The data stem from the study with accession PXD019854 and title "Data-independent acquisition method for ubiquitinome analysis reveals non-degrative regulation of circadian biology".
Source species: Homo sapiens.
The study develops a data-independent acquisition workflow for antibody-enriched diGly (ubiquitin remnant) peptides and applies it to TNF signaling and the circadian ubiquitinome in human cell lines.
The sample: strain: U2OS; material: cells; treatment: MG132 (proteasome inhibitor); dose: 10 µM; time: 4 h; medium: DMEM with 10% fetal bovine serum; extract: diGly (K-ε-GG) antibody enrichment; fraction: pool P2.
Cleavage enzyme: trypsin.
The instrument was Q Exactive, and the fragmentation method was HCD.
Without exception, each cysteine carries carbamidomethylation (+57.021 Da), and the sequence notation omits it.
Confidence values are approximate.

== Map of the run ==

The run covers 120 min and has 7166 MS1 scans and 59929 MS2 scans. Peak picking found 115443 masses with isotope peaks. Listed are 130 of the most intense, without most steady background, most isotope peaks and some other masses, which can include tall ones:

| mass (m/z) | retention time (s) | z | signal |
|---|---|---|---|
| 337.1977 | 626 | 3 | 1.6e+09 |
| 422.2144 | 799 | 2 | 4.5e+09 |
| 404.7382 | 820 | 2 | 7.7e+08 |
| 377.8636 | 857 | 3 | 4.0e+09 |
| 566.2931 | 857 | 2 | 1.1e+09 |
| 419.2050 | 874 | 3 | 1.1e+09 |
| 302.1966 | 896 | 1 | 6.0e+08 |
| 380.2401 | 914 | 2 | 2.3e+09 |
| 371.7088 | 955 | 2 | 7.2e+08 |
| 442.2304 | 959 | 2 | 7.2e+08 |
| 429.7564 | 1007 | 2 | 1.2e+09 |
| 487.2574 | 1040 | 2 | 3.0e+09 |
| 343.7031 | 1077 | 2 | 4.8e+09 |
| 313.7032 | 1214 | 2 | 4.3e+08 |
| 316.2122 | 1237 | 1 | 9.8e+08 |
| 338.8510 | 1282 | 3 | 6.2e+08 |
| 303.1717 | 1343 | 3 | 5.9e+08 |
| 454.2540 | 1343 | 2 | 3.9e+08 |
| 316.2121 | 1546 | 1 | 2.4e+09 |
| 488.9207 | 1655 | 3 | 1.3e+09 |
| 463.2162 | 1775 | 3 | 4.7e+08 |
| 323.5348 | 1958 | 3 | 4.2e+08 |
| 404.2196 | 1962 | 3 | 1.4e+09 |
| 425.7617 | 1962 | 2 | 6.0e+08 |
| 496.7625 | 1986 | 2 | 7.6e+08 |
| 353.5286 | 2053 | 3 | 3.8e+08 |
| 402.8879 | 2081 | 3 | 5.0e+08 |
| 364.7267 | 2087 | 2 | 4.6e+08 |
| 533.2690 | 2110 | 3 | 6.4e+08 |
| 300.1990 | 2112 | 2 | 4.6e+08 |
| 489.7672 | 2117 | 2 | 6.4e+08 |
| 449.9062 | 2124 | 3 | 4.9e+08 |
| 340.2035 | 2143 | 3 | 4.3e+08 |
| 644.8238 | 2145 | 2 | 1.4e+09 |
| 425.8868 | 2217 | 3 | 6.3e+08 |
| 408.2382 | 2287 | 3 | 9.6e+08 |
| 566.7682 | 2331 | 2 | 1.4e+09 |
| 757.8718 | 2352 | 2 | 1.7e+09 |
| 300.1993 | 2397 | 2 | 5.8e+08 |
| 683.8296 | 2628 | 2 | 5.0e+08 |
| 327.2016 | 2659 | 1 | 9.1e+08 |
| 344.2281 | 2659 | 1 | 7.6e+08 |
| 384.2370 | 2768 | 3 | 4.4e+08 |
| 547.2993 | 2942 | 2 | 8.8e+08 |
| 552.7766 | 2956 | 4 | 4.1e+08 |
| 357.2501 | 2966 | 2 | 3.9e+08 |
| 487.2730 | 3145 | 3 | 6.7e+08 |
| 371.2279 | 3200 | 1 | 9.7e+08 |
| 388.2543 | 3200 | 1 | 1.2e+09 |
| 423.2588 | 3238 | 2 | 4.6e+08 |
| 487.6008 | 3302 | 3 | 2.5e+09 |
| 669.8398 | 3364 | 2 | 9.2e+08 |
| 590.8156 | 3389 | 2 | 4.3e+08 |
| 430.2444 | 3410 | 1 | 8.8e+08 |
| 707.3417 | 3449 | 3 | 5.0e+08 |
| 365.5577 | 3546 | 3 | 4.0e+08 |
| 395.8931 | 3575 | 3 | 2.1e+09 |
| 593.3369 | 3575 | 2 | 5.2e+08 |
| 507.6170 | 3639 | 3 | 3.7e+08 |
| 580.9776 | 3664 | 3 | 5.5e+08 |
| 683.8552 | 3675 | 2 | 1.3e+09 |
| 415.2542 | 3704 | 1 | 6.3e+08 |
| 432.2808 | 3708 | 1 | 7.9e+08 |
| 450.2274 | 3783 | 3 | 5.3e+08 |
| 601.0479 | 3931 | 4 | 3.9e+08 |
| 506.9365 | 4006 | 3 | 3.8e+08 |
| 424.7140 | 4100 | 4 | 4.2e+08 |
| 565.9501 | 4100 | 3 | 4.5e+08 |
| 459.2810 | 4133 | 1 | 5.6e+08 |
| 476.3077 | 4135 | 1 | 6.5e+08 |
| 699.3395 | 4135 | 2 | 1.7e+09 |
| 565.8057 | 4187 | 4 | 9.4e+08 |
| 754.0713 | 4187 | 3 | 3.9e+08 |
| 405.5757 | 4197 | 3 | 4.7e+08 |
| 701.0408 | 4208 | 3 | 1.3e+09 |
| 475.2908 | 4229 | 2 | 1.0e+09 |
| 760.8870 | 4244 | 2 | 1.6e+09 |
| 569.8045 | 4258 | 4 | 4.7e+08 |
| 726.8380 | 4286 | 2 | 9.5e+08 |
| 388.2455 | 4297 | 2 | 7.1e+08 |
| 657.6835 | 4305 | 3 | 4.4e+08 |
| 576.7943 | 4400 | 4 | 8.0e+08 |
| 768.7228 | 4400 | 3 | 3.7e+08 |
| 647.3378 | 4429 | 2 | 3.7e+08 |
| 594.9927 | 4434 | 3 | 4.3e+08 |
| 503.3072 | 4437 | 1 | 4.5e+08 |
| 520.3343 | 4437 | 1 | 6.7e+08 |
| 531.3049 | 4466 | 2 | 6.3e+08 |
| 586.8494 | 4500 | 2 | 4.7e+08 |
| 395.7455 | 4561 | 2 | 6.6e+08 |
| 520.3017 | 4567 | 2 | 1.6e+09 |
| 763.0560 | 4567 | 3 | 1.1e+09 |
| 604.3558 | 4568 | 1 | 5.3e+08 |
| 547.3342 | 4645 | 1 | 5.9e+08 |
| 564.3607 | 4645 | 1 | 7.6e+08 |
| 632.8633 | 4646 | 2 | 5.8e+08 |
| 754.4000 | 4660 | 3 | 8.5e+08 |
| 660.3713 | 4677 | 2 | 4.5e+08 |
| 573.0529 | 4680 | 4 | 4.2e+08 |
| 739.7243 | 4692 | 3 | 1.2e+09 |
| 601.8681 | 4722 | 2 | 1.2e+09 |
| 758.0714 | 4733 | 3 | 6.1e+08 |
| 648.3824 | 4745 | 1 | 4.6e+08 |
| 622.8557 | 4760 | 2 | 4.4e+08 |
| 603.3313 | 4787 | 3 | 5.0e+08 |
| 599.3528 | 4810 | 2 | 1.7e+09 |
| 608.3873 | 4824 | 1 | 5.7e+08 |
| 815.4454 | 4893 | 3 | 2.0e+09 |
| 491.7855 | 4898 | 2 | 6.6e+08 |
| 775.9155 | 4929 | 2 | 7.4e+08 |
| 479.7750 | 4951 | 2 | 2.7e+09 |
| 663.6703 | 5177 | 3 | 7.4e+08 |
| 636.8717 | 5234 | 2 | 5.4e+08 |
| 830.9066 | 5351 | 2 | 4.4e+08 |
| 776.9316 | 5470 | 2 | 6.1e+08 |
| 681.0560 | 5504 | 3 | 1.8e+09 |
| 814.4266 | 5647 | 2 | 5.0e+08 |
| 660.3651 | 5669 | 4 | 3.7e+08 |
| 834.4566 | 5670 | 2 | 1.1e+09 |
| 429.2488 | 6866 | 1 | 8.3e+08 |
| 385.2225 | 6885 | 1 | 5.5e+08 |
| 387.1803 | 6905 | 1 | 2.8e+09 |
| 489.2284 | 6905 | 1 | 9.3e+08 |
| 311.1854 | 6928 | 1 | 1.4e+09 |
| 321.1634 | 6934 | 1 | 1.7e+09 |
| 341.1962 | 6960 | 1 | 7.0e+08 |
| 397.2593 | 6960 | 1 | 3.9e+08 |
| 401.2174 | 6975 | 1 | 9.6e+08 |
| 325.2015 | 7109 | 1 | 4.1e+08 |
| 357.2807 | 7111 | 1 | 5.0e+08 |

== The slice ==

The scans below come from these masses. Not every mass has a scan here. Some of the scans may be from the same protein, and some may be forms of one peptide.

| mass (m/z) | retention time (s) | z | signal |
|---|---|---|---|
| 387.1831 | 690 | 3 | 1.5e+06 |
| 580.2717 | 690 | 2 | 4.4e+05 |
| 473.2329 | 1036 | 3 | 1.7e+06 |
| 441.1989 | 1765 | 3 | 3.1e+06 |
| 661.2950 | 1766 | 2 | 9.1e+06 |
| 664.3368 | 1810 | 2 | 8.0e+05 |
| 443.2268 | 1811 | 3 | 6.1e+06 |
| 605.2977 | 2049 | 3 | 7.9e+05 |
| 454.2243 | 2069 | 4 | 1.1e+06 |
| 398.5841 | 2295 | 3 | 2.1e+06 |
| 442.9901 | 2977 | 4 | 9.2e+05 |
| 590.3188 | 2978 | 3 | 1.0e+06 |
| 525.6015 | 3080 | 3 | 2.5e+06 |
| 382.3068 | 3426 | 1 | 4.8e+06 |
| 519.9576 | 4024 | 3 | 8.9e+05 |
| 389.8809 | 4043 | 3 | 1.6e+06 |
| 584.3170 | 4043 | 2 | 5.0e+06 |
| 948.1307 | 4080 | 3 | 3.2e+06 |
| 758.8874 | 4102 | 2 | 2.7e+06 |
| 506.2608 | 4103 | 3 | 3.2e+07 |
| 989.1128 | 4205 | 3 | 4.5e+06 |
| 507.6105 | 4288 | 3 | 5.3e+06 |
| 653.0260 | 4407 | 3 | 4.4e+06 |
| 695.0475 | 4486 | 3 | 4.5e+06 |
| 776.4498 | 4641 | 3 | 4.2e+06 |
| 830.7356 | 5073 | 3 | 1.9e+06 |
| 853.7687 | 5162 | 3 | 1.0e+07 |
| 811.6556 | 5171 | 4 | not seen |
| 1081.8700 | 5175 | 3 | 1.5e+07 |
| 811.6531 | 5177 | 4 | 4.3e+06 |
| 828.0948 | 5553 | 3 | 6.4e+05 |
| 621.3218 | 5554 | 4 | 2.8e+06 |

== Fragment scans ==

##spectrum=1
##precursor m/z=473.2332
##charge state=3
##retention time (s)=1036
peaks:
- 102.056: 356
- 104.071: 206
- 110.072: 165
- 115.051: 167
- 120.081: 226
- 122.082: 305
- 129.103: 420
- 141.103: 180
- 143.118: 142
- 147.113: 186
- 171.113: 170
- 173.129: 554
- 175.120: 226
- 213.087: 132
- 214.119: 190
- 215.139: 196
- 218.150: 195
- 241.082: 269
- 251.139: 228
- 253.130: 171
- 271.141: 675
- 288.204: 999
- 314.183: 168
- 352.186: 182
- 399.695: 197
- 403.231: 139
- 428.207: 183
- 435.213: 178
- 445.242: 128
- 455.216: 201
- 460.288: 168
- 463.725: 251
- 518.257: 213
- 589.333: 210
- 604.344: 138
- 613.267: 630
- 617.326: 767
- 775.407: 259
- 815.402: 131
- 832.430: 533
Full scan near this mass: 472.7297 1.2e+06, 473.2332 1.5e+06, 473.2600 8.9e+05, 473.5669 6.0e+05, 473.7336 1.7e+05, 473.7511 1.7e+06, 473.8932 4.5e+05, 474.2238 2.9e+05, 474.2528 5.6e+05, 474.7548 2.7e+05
Fragment annotation: {"147.113": "y1 +K", "218.150": "y2 +A", "460.288": "y3 +K[GG]", "589.333": "y4 +E", "129.103": "y1-H2O", "241.082": "b2-H2O", "102.056": "a1"}
Candidate: EEEIEAQEK[GG]AK (leaning)

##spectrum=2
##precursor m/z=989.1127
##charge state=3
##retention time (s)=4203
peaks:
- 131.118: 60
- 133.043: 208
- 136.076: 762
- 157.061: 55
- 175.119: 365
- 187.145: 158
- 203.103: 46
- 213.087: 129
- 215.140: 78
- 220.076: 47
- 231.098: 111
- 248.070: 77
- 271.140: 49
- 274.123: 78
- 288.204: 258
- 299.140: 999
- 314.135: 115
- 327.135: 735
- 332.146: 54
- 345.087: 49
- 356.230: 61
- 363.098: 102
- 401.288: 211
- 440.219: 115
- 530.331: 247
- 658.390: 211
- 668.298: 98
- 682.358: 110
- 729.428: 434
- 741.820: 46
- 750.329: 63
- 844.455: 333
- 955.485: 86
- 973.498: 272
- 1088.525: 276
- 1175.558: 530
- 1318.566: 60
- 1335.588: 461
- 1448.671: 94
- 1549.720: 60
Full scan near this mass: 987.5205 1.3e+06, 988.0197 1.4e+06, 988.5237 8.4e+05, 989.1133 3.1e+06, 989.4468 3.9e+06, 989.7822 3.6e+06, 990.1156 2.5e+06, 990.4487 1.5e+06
Fragment annotation: {"175.119": "y1 +R", "288.204": "y2 +L", "401.288": "y3 +L", "530.331": "y4 +E", "658.390": "y5 +Q", "729.428": "y6 +A", "844.455": "y7 +D", "973.498": "y8 +E", "1088.525": "y9 +D", "1175.558": "y10 +S", "1335.588": "y11 +C", "668.298": "y11^2", "1448.671": "y12 +L", "1549.720": "y13 +T", "327.135": "b2 +YY", "440.219": "b3 +L", "682.358": "b4 +K[GG]", "955.485": "y8-H2O", "1318.566": "y11-NH3", "750.329": "b11-H2O^2", "299.140": "a2", "187.145": "int TL-CO", "203.103": "int ET-CO", "213.087": "int ET-H2O", "215.140": "int TL", "220.076": "int CS-CO", "231.098": "int ET", "248.070": "int CS", "274.123": "int LC", "314.135": "int TET-H2O", "332.146": "int TET", "345.087": "int CSD-H2O", "356.230": "int LK[GG]", "363.098": "int CSD", "133.043": "C(cam) immonium", "136.076": "Y immonium"}
Candidate: YYLK[GG]NNM[Oxidation]ETETLCSDEDAQELLR (confident)

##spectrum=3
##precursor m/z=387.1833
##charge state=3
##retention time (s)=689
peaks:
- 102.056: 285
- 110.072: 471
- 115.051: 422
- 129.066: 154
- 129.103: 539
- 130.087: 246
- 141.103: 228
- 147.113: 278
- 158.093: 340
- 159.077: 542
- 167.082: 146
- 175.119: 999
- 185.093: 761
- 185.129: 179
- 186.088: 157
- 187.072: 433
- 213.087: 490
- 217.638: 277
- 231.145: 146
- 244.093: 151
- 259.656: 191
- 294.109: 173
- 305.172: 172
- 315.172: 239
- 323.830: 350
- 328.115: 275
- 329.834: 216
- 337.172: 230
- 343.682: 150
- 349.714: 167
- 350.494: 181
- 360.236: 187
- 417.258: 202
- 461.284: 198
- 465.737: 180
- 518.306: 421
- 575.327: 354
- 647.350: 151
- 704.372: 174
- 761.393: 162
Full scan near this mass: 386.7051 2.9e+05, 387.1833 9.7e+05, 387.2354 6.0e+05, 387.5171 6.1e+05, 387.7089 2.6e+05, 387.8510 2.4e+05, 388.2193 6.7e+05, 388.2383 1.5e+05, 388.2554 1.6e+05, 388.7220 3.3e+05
Fragment annotation: {"175.119": "y1 +R", "417.258": "y2 +K[GG]", "518.306": "y3 +T", "259.656": "y3^2", "575.327": "y4 +G", "704.372": "y5 +E", "761.393": "y6 +G", "213.087": "b2 +DP", "328.115": "b3 +D", "158.093": "y1-NH3", "343.682": "y5-H2O^2", "185.093": "a2", "244.093": "int DAG", "102.056": "E immonium"}
Candidate: DPDAGEGTK[GG]R (confident)

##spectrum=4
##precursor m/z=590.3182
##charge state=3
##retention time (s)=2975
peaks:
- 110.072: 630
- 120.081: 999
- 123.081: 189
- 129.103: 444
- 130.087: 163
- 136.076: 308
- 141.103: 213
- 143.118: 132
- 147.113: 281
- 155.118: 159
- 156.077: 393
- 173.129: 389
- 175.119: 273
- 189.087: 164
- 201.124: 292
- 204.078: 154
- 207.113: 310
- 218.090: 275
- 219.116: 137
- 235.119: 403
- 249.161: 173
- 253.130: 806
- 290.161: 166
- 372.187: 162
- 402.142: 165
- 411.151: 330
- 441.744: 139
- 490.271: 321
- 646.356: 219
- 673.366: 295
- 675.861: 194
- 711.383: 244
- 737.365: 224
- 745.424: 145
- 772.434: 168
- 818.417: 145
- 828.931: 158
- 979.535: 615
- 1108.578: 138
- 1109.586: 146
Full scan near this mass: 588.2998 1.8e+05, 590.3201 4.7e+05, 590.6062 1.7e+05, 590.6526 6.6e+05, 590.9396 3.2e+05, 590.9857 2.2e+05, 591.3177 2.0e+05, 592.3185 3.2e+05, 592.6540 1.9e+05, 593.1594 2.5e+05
Fragment annotation: {"175.119": "y1 +R", "646.356": "y5", "745.424": "y6 +V", "441.744": "y7^2 +H", "979.535": "y8 +P", "490.271": "y8^2", "1108.578": "y9 +E", "675.861": "y10^2 +K[GG]", "711.383": "y11^2 +A", "201.124": "b2 +IS", "173.129": "a2", "235.119": "int PH", "372.187": "int K[GG]E", "110.072": "H immonium", "120.081": "F immonium", "1109.586": "y9 isotope"}
Candidate: ISFAK[GG]EPHVEQITR (confident)

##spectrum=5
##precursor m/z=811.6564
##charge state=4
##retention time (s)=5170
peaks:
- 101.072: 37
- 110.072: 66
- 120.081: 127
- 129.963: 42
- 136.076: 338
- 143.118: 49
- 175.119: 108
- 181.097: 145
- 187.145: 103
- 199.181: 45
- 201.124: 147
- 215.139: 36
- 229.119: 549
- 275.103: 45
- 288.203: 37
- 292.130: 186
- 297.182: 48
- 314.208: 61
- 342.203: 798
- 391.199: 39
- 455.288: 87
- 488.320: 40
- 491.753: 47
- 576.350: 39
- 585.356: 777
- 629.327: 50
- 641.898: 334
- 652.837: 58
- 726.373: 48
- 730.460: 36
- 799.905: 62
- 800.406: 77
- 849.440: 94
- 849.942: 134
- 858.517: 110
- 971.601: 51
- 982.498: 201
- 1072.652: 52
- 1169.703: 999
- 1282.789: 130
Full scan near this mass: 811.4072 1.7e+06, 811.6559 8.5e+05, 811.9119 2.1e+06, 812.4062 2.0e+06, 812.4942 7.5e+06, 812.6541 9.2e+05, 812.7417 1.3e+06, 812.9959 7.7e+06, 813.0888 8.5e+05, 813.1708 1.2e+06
Fragment annotation: {"175.119": "y1 +R", "629.327": "y5", "982.498": "y9", "491.753": "y9^2", "101.072": "Q immonium", "120.081": "F immonium"}
Candidate: VPEFDGK[GG]NVSSILGFDSNQLPANAPIEDR (tentative)

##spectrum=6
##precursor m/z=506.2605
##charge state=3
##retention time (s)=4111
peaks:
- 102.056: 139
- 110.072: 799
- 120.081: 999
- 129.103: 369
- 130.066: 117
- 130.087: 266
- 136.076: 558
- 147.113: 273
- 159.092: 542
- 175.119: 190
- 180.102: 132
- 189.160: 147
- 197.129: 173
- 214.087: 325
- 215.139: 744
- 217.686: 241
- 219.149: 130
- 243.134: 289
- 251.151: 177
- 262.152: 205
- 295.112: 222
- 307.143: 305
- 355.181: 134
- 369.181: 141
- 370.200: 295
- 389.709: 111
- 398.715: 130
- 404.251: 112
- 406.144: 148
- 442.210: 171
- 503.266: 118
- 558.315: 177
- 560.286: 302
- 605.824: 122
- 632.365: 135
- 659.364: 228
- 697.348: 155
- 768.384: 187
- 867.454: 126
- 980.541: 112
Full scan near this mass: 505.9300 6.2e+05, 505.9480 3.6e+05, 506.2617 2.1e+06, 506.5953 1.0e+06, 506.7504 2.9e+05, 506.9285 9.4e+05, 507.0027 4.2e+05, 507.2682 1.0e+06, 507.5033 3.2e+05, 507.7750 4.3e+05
Fragment annotation: {"147.113": "y1 +K", "307.143": "y2 +C", "503.266": "y4 +PV", "560.286": "y5 +G", "697.348": "y6 +H", "768.384": "y7 +A", "867.454": "y8 +V", "980.541": "y9 +L", "243.134": "b2 +LE", "605.824": "b11^2", "129.103": "y1-H2O", "130.087": "y1-NH3", "215.139": "a2", "197.129": "int PV", "295.112": "int FM[Oxidation]", "102.056": "E immonium", "110.072": "H immonium", "120.081": "F immonium"}
Candidate: LEFM[Oxidation]LVAHGPVCK (confident)

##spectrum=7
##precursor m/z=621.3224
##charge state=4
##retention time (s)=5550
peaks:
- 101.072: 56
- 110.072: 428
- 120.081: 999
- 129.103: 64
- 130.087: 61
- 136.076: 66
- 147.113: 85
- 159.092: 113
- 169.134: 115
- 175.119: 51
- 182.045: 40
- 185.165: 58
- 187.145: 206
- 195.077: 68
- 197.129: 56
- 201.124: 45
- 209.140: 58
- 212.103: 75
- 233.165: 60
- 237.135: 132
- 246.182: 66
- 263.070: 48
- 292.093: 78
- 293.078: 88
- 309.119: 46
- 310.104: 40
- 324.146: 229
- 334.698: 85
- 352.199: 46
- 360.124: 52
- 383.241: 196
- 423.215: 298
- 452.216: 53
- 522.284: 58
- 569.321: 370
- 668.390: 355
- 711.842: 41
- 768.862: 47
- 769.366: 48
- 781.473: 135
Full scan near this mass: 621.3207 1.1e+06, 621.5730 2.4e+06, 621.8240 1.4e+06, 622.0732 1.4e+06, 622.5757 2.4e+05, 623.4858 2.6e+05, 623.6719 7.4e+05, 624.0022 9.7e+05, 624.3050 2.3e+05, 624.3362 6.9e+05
Fragment annotation: {"147.113": "y1 +K", "246.182": "y2 +V", "383.241": "y3 +H", "569.321": "y4 +W", "668.390": "y5 +V", "334.698": "y5^2", "781.473": "y6 +L", "212.103": "b2 +NP", "129.103": "y1-H2O", "130.087": "y1-NH3", "195.077": "b2-NH3", "309.119": "b3-H2O", "310.104": "b3-NH3", "768.862": "b14-H2O^2", "169.134": "int PV-CO", "197.129": "int PV", "209.140": "int HV-CO", "237.135": "int HV", "263.070": "int DM[Oxidation]", "324.146": "int WH", "352.199": "int TIH", "360.124": "int PDM[Oxidation]", "423.215": "int VWH", "522.284": "int VWHV", "110.072": "H immonium", "120.081": "F immonium", "159.092": "W immonium", "769.366": "b14-H2O^2 isotope"}
Candidate: NPDM[Oxidation]LFTIHPVDGTFLVWHVK (fairly confident)

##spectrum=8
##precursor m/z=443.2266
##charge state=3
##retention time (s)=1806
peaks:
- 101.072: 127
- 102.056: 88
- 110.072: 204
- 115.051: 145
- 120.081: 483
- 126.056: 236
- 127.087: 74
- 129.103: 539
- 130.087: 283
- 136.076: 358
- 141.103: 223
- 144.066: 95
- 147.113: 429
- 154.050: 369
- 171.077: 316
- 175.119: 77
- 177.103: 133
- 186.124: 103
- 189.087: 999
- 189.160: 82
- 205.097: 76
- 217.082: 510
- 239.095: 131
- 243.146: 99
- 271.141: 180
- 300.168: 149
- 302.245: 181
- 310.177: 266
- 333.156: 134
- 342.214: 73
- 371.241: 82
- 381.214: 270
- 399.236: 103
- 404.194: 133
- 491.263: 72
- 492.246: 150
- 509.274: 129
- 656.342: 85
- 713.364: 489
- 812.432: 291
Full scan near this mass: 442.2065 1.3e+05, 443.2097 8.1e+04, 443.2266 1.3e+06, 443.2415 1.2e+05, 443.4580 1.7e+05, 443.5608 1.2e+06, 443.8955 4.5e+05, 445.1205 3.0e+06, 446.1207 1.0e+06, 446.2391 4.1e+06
Fragment annotation: {"147.113": "y1 +K", "310.177": "y2 +Y", "381.214": "y3 +A", "509.274": "y4 +Q", "656.342": "y5 +F", "713.364": "y6 +G", "812.432": "y7 +V", "217.082": "b2 +SE", "129.103": "y1-H2O", "130.087": "y1-NH3", "491.263": "y4-H2O", "492.246": "y4-NH3", "189.087": "a2", "177.103": "int GF-CO", "205.097": "int GF", "300.168": "int GK[GG]", "333.156": "int GFQ", "342.214": "int K[GG]V", "399.236": "int GK[GG]V", "404.194": "int GFQA", "101.072": "Q immonium", "102.056": "E immonium", "120.081": "F immonium", "136.076": "Y immonium"}
Candidate: SEGK[GG]VGFQAYK (confident)

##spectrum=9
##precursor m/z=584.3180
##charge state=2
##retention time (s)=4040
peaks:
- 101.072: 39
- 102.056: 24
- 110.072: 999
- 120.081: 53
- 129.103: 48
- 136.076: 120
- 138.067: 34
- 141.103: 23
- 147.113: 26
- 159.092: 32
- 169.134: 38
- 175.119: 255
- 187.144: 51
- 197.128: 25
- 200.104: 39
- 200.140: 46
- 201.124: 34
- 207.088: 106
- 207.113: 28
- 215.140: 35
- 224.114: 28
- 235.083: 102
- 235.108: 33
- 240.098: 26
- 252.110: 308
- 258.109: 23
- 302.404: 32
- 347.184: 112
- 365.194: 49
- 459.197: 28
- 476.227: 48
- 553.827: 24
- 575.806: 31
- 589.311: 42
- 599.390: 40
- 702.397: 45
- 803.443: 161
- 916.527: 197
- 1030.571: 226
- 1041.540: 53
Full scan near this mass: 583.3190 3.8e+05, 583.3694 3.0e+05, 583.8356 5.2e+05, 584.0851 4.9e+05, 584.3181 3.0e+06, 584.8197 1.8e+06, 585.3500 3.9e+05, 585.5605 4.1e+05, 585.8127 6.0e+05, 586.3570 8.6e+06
Fragment annotation: {"175.119": "y1 +R", "476.227": "y3 +WD", "589.311": "y4 +L", "702.397": "y5 +L", "803.443": "y6 +T", "916.527": "y7 +I", "1030.571": "y8 +N", "252.110": "b2 +HN", "365.194": "b3 +I", "459.197": "y3-NH3", "235.083": "b2-NH3", "347.184": "b3-H2O", "224.114": "a2", "575.806": "prec-NH3^2", "187.144": "int IT-CO", "197.128": "int IT-H2O", "215.140": "int IT", "110.072": "H immonium", "159.092": "W immonium"}
Candidate: HNITLLWDR (confident)

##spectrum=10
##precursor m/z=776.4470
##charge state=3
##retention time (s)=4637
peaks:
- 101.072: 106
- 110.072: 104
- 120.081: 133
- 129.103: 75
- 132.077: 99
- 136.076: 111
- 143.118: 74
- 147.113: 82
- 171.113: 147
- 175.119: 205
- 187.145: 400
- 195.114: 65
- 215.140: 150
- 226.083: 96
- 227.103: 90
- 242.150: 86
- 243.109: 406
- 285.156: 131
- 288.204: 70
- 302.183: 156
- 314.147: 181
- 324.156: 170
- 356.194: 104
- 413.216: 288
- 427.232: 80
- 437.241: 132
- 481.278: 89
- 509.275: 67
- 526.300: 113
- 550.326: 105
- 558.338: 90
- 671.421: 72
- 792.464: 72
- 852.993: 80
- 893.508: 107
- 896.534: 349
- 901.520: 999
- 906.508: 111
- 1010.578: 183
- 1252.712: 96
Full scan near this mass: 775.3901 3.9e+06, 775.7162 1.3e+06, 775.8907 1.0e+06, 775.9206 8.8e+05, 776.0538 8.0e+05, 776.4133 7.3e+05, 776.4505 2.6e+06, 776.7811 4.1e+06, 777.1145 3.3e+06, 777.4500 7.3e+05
Fragment annotation: {"175.119": "y1 +R", "288.204": "y2 +I", "558.338": "y5 +QAA", "671.421": "y6 +L", "896.534": "y8 +PQ", "1010.578": "y9 +N", "1252.712": "y10 +K[GG]", "852.993": "y14^2", "901.520": "y15^2 +P", "171.113": "b2 +VA", "285.156": "b3 +N", "413.216": "b4 +Q", "526.300": "b5 +I", "509.275": "b5-NH3", "143.118": "a2", "195.114": "int PP", "227.103": "int PE", "242.150": "int QI", "243.109": "int NQ", "314.147": "int ANQ", "324.156": "int PPE", "356.194": "int NQI", "427.232": "int ANQI", "437.241": "int IPPE", "550.326": "int PPEIL", "792.464": "int PPEILK[GG]", "101.072": "Q immonium"}
Candidate: VANQIPPEILK[GG]NPQLQAAIR (confident)

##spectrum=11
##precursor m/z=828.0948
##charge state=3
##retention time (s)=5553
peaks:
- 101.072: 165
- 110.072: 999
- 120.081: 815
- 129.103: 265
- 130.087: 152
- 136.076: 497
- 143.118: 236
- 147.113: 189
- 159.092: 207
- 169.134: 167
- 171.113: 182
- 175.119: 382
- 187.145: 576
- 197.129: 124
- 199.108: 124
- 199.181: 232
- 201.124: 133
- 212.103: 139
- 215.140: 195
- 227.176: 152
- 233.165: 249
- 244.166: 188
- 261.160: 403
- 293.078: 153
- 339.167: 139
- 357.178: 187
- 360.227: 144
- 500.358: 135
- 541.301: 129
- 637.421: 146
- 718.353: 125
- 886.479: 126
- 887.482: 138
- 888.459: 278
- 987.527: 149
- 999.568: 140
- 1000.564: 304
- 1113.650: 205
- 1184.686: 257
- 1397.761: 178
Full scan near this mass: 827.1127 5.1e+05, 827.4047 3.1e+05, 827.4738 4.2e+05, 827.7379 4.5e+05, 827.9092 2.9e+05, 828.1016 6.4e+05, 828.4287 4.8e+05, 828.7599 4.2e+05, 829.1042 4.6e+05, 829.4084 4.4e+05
Fragment annotation: {"147.113": "y1 +K", "1397.761": "y12", "212.103": "b2 +NP", "129.103": "y1-H2O", "130.087": "y1-NH3", "360.227": "int FLV", "110.072": "H immonium", "120.081": "F immonium", "159.092": "W immonium"}
Candidate: NPDM[Oxidation]LFTIHPVDGTFLVWHVK (tentative)

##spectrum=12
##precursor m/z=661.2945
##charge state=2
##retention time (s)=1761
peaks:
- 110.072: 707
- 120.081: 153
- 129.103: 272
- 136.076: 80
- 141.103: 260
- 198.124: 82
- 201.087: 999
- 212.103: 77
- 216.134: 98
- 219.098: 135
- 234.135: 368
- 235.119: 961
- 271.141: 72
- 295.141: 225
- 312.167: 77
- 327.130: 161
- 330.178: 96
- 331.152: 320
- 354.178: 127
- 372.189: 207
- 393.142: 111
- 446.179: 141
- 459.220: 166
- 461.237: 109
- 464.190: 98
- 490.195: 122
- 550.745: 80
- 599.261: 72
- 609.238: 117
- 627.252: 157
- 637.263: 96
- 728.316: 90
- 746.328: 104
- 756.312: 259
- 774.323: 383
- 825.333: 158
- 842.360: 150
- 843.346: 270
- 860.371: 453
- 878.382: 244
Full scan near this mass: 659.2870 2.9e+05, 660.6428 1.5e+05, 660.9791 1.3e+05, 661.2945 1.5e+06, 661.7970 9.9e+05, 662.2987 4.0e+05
Fragment annotation: {"219.098": "y2 +EA", "461.237": "y3 +K[GG]", "235.119": "b2 +HP", "464.190": "b4 +ND", "627.252": "b5 +Y", "774.323": "b6 +F", "201.087": "y2-H2O", "331.152": "b3-H2O", "446.179": "b4-H2O", "609.238": "b5-H2O", "756.312": "b6-H2O", "843.346": "b7-H2O", "599.261": "a5", "746.328": "a6", "212.103": "int PN", "312.167": "int SK[GG]-H2O", "327.130": "int PND", "330.178": "int SK[GG]", "354.178": "int K[GG]E-H2O", "372.189": "int K[GG]E", "393.142": "int NDY", "459.220": "int SK[GG]E", "490.195": "int PNDY", "637.263": "int PNDYF", "110.072": "H immonium", "120.081": "F immonium", "136.076": "Y immonium"}
Candidate: HPNDYFSK[GG]EA (confident)

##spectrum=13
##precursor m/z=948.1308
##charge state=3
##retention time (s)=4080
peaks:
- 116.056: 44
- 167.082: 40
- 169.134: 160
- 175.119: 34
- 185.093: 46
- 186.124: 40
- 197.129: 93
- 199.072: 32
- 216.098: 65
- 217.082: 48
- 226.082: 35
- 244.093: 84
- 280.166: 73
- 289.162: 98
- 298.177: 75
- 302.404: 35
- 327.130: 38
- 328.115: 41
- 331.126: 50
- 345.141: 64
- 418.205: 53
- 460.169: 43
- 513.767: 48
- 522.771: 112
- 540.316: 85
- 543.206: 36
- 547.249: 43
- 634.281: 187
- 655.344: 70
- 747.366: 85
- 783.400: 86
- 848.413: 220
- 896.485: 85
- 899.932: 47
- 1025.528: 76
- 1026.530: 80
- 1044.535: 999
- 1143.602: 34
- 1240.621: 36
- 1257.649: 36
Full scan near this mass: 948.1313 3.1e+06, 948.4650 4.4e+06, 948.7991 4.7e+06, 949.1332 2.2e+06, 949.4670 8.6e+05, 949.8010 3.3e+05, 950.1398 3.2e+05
Fragment annotation: {"175.119": "y1 +R", "289.162": "y2 +N", "418.205": "y3 +E", "547.249": "y4 +E", "634.281": "y5 +S", "747.366": "y6 +L", "848.413": "y7 +T", "1044.535": "y9 +PV", "522.771": "y9^2", "1143.602": "y10 +V", "1257.649": "y11 +N", "185.093": "b2 +PS", "298.177": "b3 +L", "540.316": "b4 +K[GG]", "655.344": "b5 +D", "783.400": "b7 +GA", "896.485": "b8 +L", "1025.528": "b9 +E", "1240.621": "b11 +SQ", "899.932": "b16^2", "1026.530": "y9-H2O", "513.767": "y9-H2O^2", "167.082": "b2-H2O", "280.166": "b3-H2O", "169.134": "int VP-CO", "197.129": "int VP", "199.072": "int ES-H2O", "216.098": "int SQ", "217.082": "int ES", "244.093": "int QD", "327.130": "int ESQ-H2O", "331.126": "int SQD", "345.141": "int ESQ", "460.169": "int ESQD"}
Candidate: PSLK[GG]DGALESQDTENVPVTLSEENR (confident)

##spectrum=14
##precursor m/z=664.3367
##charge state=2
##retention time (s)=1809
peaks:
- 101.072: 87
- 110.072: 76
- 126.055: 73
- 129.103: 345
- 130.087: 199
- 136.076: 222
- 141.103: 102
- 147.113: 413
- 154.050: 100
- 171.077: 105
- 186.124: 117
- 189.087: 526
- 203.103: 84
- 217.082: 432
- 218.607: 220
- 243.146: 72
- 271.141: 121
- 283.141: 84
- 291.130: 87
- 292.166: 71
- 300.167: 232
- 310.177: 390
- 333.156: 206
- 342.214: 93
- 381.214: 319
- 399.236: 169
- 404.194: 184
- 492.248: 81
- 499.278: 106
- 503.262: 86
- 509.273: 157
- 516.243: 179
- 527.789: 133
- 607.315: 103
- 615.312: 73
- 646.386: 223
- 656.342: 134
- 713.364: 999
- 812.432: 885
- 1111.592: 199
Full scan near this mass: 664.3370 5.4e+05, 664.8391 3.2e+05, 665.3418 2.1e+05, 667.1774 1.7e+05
The same neutral mass as scan 8, at another charge and at about the same time. Recurring here: scan 8's b2, y1, y2, y3, y4, y5, y6 and y7.
Fragment annotation: {"147.113": "y1 +K", "310.177": "y2 +Y", "381.214": "y3 +A", "509.273": "y4 +Q", "656.342": "y5 +F", "713.364": "y6 +G", "812.432": "y7 +V", "527.789": "y8^2 +K[GG]", "1111.592": "y9 +G", "217.082": "b2 +SE", "516.243": "b4 +GK[GG]", "615.312": "b5 +V", "129.103": "y1-H2O", "130.087": "y1-NH3", "292.166": "y2-H2O", "492.248": "y4-NH3", "189.087": "a2", "300.167": "int GK[GG]", "333.156": "int GFQ", "342.214": "int K[GG]V", "399.236": "int GK[GG]V", "404.194": "int GFQA", "101.072": "Q immonium", "136.076": "Y immonium"}
Candidate: SEGK[GG]VGFQAYK (confident)

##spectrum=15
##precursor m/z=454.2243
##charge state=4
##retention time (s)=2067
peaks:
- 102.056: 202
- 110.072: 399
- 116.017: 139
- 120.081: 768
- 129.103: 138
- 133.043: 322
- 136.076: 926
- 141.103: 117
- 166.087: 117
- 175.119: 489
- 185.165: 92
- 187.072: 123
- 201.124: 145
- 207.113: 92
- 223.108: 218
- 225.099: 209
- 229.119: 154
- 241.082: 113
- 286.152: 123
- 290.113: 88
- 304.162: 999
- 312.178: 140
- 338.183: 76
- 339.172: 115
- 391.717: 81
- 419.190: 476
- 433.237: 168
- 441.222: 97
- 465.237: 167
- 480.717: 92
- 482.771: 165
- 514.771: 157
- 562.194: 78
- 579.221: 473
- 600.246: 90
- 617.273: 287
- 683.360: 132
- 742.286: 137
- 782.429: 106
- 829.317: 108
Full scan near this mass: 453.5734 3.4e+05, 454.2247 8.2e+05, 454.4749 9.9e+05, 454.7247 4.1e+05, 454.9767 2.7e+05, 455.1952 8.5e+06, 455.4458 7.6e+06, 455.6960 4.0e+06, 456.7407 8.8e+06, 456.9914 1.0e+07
Fragment annotation: {"175.119": "y1 +R", "312.178": "y2 +H", "441.222": "y3 +E", "683.360": "y4 +K[GG]", "782.429": "y5 +V", "391.717": "y5^2", "465.237": "y6^2 +M[Oxidation]", "514.771": "y7^2 +V", "229.119": "b2 +VE", "433.237": "y6-CH4SO^2", "482.771": "y7-CH4SO^2", "201.124": "a2", "102.056": "E immonium", "110.072": "H immonium"}
Candidate: VEEEGEIVM[Oxidation]VK[GG]EHR (confident)

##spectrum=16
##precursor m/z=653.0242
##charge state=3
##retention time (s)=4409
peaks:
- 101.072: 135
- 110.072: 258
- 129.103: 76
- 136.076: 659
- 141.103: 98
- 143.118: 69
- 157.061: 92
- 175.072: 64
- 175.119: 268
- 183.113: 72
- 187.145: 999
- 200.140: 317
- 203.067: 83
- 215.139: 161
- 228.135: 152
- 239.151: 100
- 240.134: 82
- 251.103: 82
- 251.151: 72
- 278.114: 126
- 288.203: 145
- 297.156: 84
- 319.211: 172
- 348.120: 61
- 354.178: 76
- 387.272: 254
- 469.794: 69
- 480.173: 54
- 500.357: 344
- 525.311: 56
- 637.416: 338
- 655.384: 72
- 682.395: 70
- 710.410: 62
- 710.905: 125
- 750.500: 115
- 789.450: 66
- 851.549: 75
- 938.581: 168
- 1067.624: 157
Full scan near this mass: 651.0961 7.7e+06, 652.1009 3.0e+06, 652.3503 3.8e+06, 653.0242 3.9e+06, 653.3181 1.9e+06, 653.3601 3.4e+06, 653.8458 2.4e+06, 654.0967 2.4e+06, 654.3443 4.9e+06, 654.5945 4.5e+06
Fragment annotation: {"789.450": "y6", "228.135": "b2 +NL", "200.140": "a2"}
Candidate: NLASPEGTLATLGLKTEK[GG] (tentative); or NLASPEGTLATLGLK[GG]TEK (doubtful)
The peaks do not settle the modification site.

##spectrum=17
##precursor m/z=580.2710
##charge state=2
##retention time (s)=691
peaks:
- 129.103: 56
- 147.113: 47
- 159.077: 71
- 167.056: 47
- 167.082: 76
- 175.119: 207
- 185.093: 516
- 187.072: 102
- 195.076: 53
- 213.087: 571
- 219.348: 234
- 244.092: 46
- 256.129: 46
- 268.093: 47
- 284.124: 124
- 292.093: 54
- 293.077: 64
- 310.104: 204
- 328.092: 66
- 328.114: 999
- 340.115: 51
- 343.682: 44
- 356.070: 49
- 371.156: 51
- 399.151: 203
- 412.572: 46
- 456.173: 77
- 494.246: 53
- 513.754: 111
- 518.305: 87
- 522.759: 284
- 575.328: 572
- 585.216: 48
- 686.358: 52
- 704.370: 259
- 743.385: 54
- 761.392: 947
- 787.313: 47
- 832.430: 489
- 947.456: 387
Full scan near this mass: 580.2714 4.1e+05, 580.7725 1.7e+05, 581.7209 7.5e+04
Same neutral mass as scan 3, in a different charge state and at about the same time. The peaks in common include scan 3's b2, b3, y1, y3, y4, y5 and y6.
Fragment annotation: {"175.119": "y1 +R", "518.305": "y3 +TK[GG]", "575.328": "y4 +G", "704.370": "y5 +E", "761.392": "y6 +G", "832.430": "y7 +A", "947.456": "y8 +D", "522.759": "y9^2 +P", "213.087": "b2 +DP", "328.114": "b3 +D", "399.151": "b4 +A", "456.173": "b5 +G", "585.216": "b6 +E", "686.358": "y5-H2O", "343.682": "y5-H2O^2", "743.385": "y6-H2O", "513.754": "y9-H2O^2", "195.076": "b2-H2O", "310.104": "b3-H2O", "185.093": "a2", "371.156": "a4", "159.077": "int GT", "187.072": "int DA", "244.092": "int DAG", "284.124": "int PDA"}
Candidate: DPDAGEGTK[GG]R (confident)

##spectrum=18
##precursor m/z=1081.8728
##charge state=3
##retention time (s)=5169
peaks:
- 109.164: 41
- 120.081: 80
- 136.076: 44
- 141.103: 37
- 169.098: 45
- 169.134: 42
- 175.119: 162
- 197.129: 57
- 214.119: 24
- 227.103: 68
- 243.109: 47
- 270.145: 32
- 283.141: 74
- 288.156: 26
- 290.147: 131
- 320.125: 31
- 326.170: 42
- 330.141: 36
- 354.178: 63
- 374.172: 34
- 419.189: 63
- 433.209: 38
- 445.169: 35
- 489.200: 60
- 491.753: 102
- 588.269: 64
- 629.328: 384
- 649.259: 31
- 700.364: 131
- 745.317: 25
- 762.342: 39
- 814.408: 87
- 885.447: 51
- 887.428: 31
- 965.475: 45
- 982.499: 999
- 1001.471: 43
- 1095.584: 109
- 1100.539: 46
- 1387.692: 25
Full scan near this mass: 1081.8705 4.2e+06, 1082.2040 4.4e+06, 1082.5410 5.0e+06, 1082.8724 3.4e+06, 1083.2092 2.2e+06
Fragment annotation: {"175.119": "y1 +R", "290.147": "y2 +D", "419.189": "y3 +E", "629.328": "y5 +PI", "700.364": "y6 +A", "814.408": "y7 +N", "885.447": "y8 +A", "982.499": "y9 +P", "491.753": "y9^2", "1095.584": "y10 +L", "197.129": "b2 +VP", "326.170": "b3 +E", "588.269": "b5 +FD", "887.428": "b7 +GK[GG]", "1001.471": "b8 +N", "1100.539": "b9 +V", "1387.692": "b12 +SSI", "965.475": "y9-NH3", "169.134": "a2", "141.103": "int PA-CO", "169.098": "int PA", "214.119": "int NV", "227.103": "int PE", "243.109": "int NQ", "270.145": "int SSI-H2O", "283.141": "int PAN", "288.156": "int SSI", "320.125": "int FDG", "330.141": "int SNQ", "354.178": "int PANA", "374.172": "int PEF", "433.209": "int LGFD", "445.169": "int DSNQ", "489.200": "int PEFD", "120.081": "F immonium"}
Candidate: VPEFDGK[GG]NVSSILGFDSNQLPANAPIEDR (confident)

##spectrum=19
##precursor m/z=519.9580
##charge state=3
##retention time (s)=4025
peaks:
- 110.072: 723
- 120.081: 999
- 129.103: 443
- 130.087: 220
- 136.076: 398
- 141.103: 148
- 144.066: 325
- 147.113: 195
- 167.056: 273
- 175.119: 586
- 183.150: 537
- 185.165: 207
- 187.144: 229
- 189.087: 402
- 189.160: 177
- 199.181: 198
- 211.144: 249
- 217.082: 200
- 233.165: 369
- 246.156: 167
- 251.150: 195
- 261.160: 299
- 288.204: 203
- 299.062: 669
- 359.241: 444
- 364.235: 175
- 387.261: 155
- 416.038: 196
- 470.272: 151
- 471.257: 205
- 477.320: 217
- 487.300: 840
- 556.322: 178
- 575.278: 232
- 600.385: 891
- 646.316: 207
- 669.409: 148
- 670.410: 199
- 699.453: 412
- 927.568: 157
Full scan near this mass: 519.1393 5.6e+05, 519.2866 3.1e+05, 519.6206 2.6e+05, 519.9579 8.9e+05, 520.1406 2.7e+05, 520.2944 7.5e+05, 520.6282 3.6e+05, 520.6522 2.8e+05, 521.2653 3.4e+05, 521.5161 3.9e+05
Fragment annotation: {"175.119": "y1 +R", "288.204": "y2 +I", "359.241": "y3 +A", "487.300": "y4 +Q", "600.385": "y5 +I", "699.453": "y6 +V", "927.568": "y8 +EV", "217.082": "b2 +DT", "470.272": "y4-NH3", "189.087": "a2", "471.257": "int K[GG]EV"}
Candidate: DTTAK[GG]EVVIQAIR (confident)

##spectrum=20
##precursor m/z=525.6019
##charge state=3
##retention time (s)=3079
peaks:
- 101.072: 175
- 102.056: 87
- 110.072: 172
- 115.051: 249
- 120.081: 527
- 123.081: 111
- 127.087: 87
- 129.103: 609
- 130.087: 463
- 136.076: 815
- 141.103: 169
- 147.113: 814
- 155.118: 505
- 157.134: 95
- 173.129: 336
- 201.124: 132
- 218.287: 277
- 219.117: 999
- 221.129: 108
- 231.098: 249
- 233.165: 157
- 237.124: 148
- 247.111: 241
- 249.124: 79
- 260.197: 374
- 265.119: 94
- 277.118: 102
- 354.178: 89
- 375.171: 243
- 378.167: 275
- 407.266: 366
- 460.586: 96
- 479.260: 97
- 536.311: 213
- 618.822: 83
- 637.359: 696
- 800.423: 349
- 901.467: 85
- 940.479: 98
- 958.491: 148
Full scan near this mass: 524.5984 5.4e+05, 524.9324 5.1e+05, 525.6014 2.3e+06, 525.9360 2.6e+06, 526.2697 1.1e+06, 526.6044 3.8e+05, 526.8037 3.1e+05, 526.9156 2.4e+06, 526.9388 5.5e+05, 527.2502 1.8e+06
Fragment annotation: {"147.113": "y1 +K", "260.197": "y2 +L", "407.266": "y3 +F", "536.311": "y4 +E", "637.359": "y5 +T", "800.423": "y6 +Y", "901.467": "y7 +T", "958.491": "y8 +G", "247.111": "b2 +M[Oxidation]V", "375.171": "b3 +Q", "129.103": "y1-H2O", "130.087": "y1-NH3", "940.479": "y8-H2O", "219.117": "a2", "231.098": "int TE", "237.124": "int TY-CO", "249.124": "int EF-CO", "265.119": "int TY", "277.118": "int EF", "378.167": "int TEF", "101.072": "Q immonium", "102.056": "E immonium", "120.081": "F immonium", "136.076": "Y immonium"}
Candidate: M[Oxidation]VQK[GG]GTYTEFLK (confident)

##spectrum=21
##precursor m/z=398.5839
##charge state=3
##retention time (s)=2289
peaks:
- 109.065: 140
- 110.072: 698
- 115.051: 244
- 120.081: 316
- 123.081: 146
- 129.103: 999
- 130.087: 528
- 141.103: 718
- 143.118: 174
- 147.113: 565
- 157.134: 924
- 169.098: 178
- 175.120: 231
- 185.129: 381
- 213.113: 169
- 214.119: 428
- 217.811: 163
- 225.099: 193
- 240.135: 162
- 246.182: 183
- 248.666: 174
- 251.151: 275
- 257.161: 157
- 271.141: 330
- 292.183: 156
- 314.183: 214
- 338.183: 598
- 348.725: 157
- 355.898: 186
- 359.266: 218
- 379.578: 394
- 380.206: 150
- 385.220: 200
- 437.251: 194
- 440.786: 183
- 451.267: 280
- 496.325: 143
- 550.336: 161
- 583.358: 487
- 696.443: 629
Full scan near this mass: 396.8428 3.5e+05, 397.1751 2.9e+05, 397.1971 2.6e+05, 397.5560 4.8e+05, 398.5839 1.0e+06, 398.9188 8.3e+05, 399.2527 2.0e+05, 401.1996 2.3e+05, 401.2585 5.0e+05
Fragment annotation: {"147.113": "y1 +K", "246.182": "y2 +V", "359.266": "y3 +L", "496.325": "y4 +H", "248.666": "y4^2", "583.358": "y5 +S", "292.183": "y5^2", "696.443": "y6 +L", "348.725": "y6^2", "440.786": "y8^2 +AI", "314.183": "b2 +AK[GG]", "385.220": "b3 +A", "129.103": "y1-H2O", "130.087": "y1-NH3", "338.183": "int LSH", "437.251": "int SHLV", "451.267": "int ILSH", "110.072": "H immonium"}
Candidate: AK[GG]AILSHLVK (confident)

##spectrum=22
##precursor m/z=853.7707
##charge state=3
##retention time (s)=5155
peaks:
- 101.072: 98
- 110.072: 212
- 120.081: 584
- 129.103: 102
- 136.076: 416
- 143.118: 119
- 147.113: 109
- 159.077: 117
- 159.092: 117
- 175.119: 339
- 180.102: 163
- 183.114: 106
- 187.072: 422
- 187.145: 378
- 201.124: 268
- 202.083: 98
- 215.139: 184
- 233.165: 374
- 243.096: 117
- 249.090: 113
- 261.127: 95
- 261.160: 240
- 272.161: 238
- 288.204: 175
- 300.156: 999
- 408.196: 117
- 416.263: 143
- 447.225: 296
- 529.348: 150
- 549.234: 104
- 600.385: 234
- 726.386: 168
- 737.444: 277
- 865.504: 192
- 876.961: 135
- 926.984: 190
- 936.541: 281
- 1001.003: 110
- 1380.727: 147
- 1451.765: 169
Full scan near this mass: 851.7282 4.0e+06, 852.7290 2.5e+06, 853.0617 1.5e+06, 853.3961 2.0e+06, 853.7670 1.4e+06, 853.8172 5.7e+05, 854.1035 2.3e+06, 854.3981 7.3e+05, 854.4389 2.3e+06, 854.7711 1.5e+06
Fragment annotation: {"175.119": "y1 +R", "288.204": "y2 +L", "416.263": "y3 +Q", "529.348": "y4 +L", "600.385": "y5 +A", "737.444": "y6 +H", "865.504": "y7 +Q", "936.541": "y8 +A", "1380.727": "y12", "1451.765": "y13 +A", "726.386": "y13^2", "926.984": "y17^2", "187.072": "b2 +DA", "300.156": "b3 +I", "447.225": "b4 +F", "159.077": "a2", "272.161": "a3", "202.083": "int SN", "233.165": "int IF-CO", "249.090": "int M[Oxidation]T", "261.127": "int IM[Oxidation]", "261.160": "int IF", "408.196": "int FIM[Oxidation]", "101.072": "Q immonium", "110.072": "H immonium", "120.081": "F immonium"}
Candidate: DAIFIM[Oxidation]TSNVASDEIAQHALQLR (confident)

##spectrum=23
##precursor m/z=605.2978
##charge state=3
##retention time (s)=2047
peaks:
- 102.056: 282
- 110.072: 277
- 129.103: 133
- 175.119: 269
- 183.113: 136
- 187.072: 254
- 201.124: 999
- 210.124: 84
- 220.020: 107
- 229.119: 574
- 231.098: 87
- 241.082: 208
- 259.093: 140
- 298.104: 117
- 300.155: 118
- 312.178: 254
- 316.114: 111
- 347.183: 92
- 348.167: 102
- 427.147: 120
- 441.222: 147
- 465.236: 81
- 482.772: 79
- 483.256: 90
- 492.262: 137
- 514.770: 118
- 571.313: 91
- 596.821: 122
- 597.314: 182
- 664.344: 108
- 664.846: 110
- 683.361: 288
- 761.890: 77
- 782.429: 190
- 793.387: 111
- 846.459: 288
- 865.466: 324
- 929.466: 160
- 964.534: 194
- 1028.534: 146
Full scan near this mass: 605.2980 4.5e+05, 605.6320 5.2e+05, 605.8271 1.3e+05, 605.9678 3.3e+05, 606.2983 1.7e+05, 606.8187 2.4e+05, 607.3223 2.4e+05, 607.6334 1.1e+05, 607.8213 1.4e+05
Same neutral mass as scan 15, at another charge and at about the same time. The peaks in common include scan 15's b2, y1, y2, y3, y4, y5, y6^2 and y7^2.
Fragment annotation: {"175.119": "y1 +R", "312.178": "y2 +H", "441.222": "y3 +E", "683.361": "y4 +K[GG]", "782.429": "y5 +V", "929.466": "y6 +M[Oxidation]", "465.236": "y6^2", "1028.534": "y7 +V", "514.770": "y7^2", "571.313": "y8^2 +I", "664.344": "y10^2 +GE", "793.387": "y12^2 +EE", "229.119": "b2 +VE", "865.466": "y6-CH4SO", "964.534": "y7-CH4SO", "482.772": "y7-CH4SO^2", "201.124": "a2", "187.072": "int EG", "231.098": "int EE-CO", "241.082": "int EE-H2O", "259.093": "int EE", "298.104": "int EEG-H2O", "300.155": "int GEI", "316.114": "int EEG", "102.056": "E immonium", "110.072": "H immonium", "664.846": "y10^2 isotope"}
Candidate: VEEEGEIVM[Oxidation]VK[GG]EHR (confident)

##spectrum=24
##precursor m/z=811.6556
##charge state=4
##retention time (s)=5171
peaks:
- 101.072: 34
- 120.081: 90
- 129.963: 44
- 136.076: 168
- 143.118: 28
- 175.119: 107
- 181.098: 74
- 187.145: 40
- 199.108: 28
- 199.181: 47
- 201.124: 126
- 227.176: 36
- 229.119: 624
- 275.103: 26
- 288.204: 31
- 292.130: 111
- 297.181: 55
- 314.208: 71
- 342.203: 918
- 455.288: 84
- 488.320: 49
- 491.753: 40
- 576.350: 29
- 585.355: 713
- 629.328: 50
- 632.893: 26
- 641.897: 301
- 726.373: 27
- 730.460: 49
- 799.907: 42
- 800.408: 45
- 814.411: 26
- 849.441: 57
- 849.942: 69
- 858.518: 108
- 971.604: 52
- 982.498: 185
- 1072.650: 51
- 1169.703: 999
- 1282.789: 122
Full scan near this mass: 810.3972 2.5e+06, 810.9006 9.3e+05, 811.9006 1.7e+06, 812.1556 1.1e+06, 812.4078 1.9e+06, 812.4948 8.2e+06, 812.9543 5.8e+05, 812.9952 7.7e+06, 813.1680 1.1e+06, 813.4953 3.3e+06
Same neutral mass as scan 18, at another charge and at about the same time. Shared peaks include that scan's y1, y5, y7, y9 and y9^2.
Fragment annotation: {"175.119": "y1 +R", "629.328": "y5", "814.411": "y7 +NA", "982.498": "y9 +PA", "491.753": "y9^2", "101.072": "Q immonium", "120.081": "F immonium"}
Candidate: VPEFDGK[GG]NVSSILGFDSNQLPANAPIEDR (tentative)

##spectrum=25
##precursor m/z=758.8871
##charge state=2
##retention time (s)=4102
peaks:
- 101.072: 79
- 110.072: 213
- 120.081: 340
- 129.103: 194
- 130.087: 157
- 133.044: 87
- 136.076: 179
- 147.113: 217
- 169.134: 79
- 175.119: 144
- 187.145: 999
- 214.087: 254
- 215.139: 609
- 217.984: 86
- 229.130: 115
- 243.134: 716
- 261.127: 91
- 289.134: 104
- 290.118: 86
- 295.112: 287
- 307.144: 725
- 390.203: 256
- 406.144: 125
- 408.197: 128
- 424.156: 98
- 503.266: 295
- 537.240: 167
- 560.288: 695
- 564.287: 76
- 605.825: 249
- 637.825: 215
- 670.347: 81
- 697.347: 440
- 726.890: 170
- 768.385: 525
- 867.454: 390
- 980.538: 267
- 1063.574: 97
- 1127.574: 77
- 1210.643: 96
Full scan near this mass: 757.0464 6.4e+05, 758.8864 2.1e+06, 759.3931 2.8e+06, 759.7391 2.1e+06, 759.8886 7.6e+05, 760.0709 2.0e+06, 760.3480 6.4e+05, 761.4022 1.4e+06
Same neutral mass as scan 6, in a different charge state and at about the same time. Shared peaks include scan 6's y1, y2, y4, y5, y6, y7, y8 and y9.
Fragment annotation: {"147.113": "y1 +K", "307.144": "y2 +C", "503.266": "y4 +PV", "560.288": "y5 +G", "697.347": "y6 +H", "768.385": "y7 +A", "867.454": "y8 +V", "980.538": "y9 +L", "1127.574": "y10 +M[Oxidation]", "564.287": "y10^2", "637.825": "y11^2 +F", "243.134": "b2 +LE", "390.203": "b3 +F", "537.240": "b4 +M[Oxidation]", "1210.643": "b11", "605.825": "b11^2", "129.103": "y1-H2O", "130.087": "y1-NH3", "289.134": "y2-H2O", "290.118": "y2-NH3", "1063.574": "y10-CH4SO", "215.139": "a2", "726.890": "prec-CH4SO^2", "261.127": "int M[Oxidation]L", "295.112": "int FM[Oxidation]", "406.144": "int EFM[Oxidation]-H2O", "408.197": "int FM[Oxidation]L", "424.156": "int EFM[Oxidation]", "110.072": "H immonium", "120.081": "F immonium", "133.044": "C(cam) immonium"}
Candidate: LEFM[Oxidation]LVAHGPVCK (confident)

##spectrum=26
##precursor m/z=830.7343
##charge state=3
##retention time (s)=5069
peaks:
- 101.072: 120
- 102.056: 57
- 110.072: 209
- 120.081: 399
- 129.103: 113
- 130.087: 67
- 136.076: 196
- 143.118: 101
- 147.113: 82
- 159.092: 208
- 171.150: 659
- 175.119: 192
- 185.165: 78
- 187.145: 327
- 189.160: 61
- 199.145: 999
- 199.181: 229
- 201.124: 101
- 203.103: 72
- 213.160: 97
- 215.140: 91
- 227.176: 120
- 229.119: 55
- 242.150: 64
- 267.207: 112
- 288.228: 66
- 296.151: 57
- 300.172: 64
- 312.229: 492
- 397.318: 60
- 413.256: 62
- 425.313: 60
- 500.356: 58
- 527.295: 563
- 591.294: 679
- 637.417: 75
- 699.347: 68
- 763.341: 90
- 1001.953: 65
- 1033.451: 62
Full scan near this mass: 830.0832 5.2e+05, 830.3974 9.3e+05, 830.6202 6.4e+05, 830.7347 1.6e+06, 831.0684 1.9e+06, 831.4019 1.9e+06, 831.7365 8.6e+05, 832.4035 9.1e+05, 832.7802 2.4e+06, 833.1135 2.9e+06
Fragment annotation: {"175.119": "y1 +R", "591.294": "y5", "296.151": "y5^2", "763.341": "y7 +GD", "1033.451": "y17^2", "199.145": "b2 +VV", "312.229": "b3 +L", "425.313": "b4 +L", "203.103": "y3-H2O^2", "527.295": "y5-CH4SO", "699.347": "y7-CH4SO", "171.150": "a2", "397.318": "a4", "185.165": "int VL-CO", "199.181": "int LL-CO", "213.160": "int VL", "227.176": "int LL", "300.172": "int LW", "413.256": "int LLW", "102.056": "E immonium", "110.072": "H immonium", "120.081": "F immonium", "159.092": "W immonium"}
Candidate: VVLLWVNNHFNDFEGDPAM[Oxidation]TR (fairly confident)

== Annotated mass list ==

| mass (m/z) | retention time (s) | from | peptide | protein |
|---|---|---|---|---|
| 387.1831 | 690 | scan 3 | DPDAGEGTK[GG]R | DMXL2 |
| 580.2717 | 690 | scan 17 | DPDAGEGTK[GG]R | DMXL2 |
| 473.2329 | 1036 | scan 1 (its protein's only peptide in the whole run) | EEEIEAQEK[GG]AK (uncertain) | DNAJC8, if the peptide is right (rests on one peptide) |
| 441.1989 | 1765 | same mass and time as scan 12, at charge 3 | HPNDYFSK[GG]EA | PDP1 |
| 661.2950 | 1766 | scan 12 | HPNDYFSK[GG]EA | PDP1 |
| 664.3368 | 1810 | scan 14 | SEGK[GG]VGFQAYK | ABCC4 |
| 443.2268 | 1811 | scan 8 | SEGK[GG]VGFQAYK | ABCC4 |
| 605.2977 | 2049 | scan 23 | VEEEGEIVM[Oxidation]VK[GG]EHR | RAPGEF2 |
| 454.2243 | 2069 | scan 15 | VEEEGEIVM[Oxidation]VK[GG]EHR | RAPGEF2 |
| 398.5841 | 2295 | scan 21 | AK[GG]AILSHLVK | DMXL2 (or a close relative) |
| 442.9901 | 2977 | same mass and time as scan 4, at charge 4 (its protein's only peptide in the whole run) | ISFAK[GG]EPHVEQITR | THAP4 (rests on one peptide) |
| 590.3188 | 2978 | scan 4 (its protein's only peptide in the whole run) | ISFAK[GG]EPHVEQITR | THAP4 (rests on one peptide) |
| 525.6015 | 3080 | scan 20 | M[Oxidation]VQK[GG]GTYTEFLK | ABCC4 |
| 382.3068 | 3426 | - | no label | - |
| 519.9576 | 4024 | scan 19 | DTTAK[GG]EVVIQAIR | RAPGEF2 |
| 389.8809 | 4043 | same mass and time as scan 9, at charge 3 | HNITLLWDR | CLPB |
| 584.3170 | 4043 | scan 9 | HNITLLWDR | CLPB |
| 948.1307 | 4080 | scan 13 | PSLK[GG]DGALESQDTENVPVTLSEENR | ABCC4 |
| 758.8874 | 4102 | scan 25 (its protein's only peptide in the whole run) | LEFM[Oxidation]LVAHGPVCK | FOSL2 (rests on one peptide) |
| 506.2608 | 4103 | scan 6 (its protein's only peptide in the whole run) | LEFM[Oxidation]LVAHGPVCK | FOSL2 (rests on one peptide) |
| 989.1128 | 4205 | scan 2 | YYLK[GG]NNM[Oxidation]ETETLCSDEDAQELLR | RAPGEF2 |
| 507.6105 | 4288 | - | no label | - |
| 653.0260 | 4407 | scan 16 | NLASPEGTLATLGLKTEK[GG] (only a guess) | DMXL2, if the peptide is right |
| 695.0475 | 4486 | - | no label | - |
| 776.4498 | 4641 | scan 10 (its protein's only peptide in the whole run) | VANQIPPEILK[GG]NPQLQAAIR | DPH1 (rests on one peptide) |
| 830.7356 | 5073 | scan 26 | VVLLWVNNHFNDFEGDPAM[Oxidation]TR | RAPGEF2 |
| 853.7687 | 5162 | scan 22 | DAIFIM[Oxidation]TSNVASDEIAQHALQLR | CLPB |
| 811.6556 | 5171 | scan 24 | VPEFDGK[GG]NVSSILGFDSNQLPANAPIEDR (uncertain) | PDP1, if the peptide is right |
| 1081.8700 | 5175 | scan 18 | VPEFDGK[GG]NVSSILGFDSNQLPANAPIEDR | PDP1 |
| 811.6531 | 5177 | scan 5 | VPEFDGK[GG]NVSSILGFDSNQLPANAPIEDR (uncertain) | PDP1, if the peptide is right |
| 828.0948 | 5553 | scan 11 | NPDM[Oxidation]LFTIHPVDGTFLVWHVK (uncertain) | DMXL2, if the peptide is right |
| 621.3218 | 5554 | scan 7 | NPDM[Oxidation]LFTIHPVDGTFLVWHVK | DMXL2 |

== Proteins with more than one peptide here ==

- Scans 2, 15, 19, 23 and 26: 4 peptides of Rap guanine nucleotide exchange factor 2 (RAPGEF2, Q9Y4G8). These scans cover residues 245-258, 332-352, 627-639 and 685-707 of its 1499 residues.
- Scans 3, 7, 17 and 21: 3 peptides of DmX-like protein 2 (DMXL2, Q8TDJ6). These scans cover residues 505-525, 1364-1373 and 1384-1393 of its 3036 residues. 1 of the peptides could also come from a close relative. Scans 11 and 16 may belong here too.
- Scans 8, 13, 14 and 20: 3 peptides of ATP-binding cassette sub-family C member 4 (ABCC4, O15439). These scans cover residues 611-622 and 667-702 of its 1325 residues.
- Scans 9 and 22: 2 peptides of Mitochondrial disaggregase (CLPB, Q9H078). These scans cover residues 488-510 and 595-603 of its 707 residues.
- Scans 12 and 18: 2 peptides of [Pyruvate dehydrogenase [acetyl-transferring]]-phosphatase 1, mitochondrial (PDP1, Q9P0J1). These scans cover residues 98-126 and 195-204 of its 537 residues. Scans 5 and 24 may belong here too.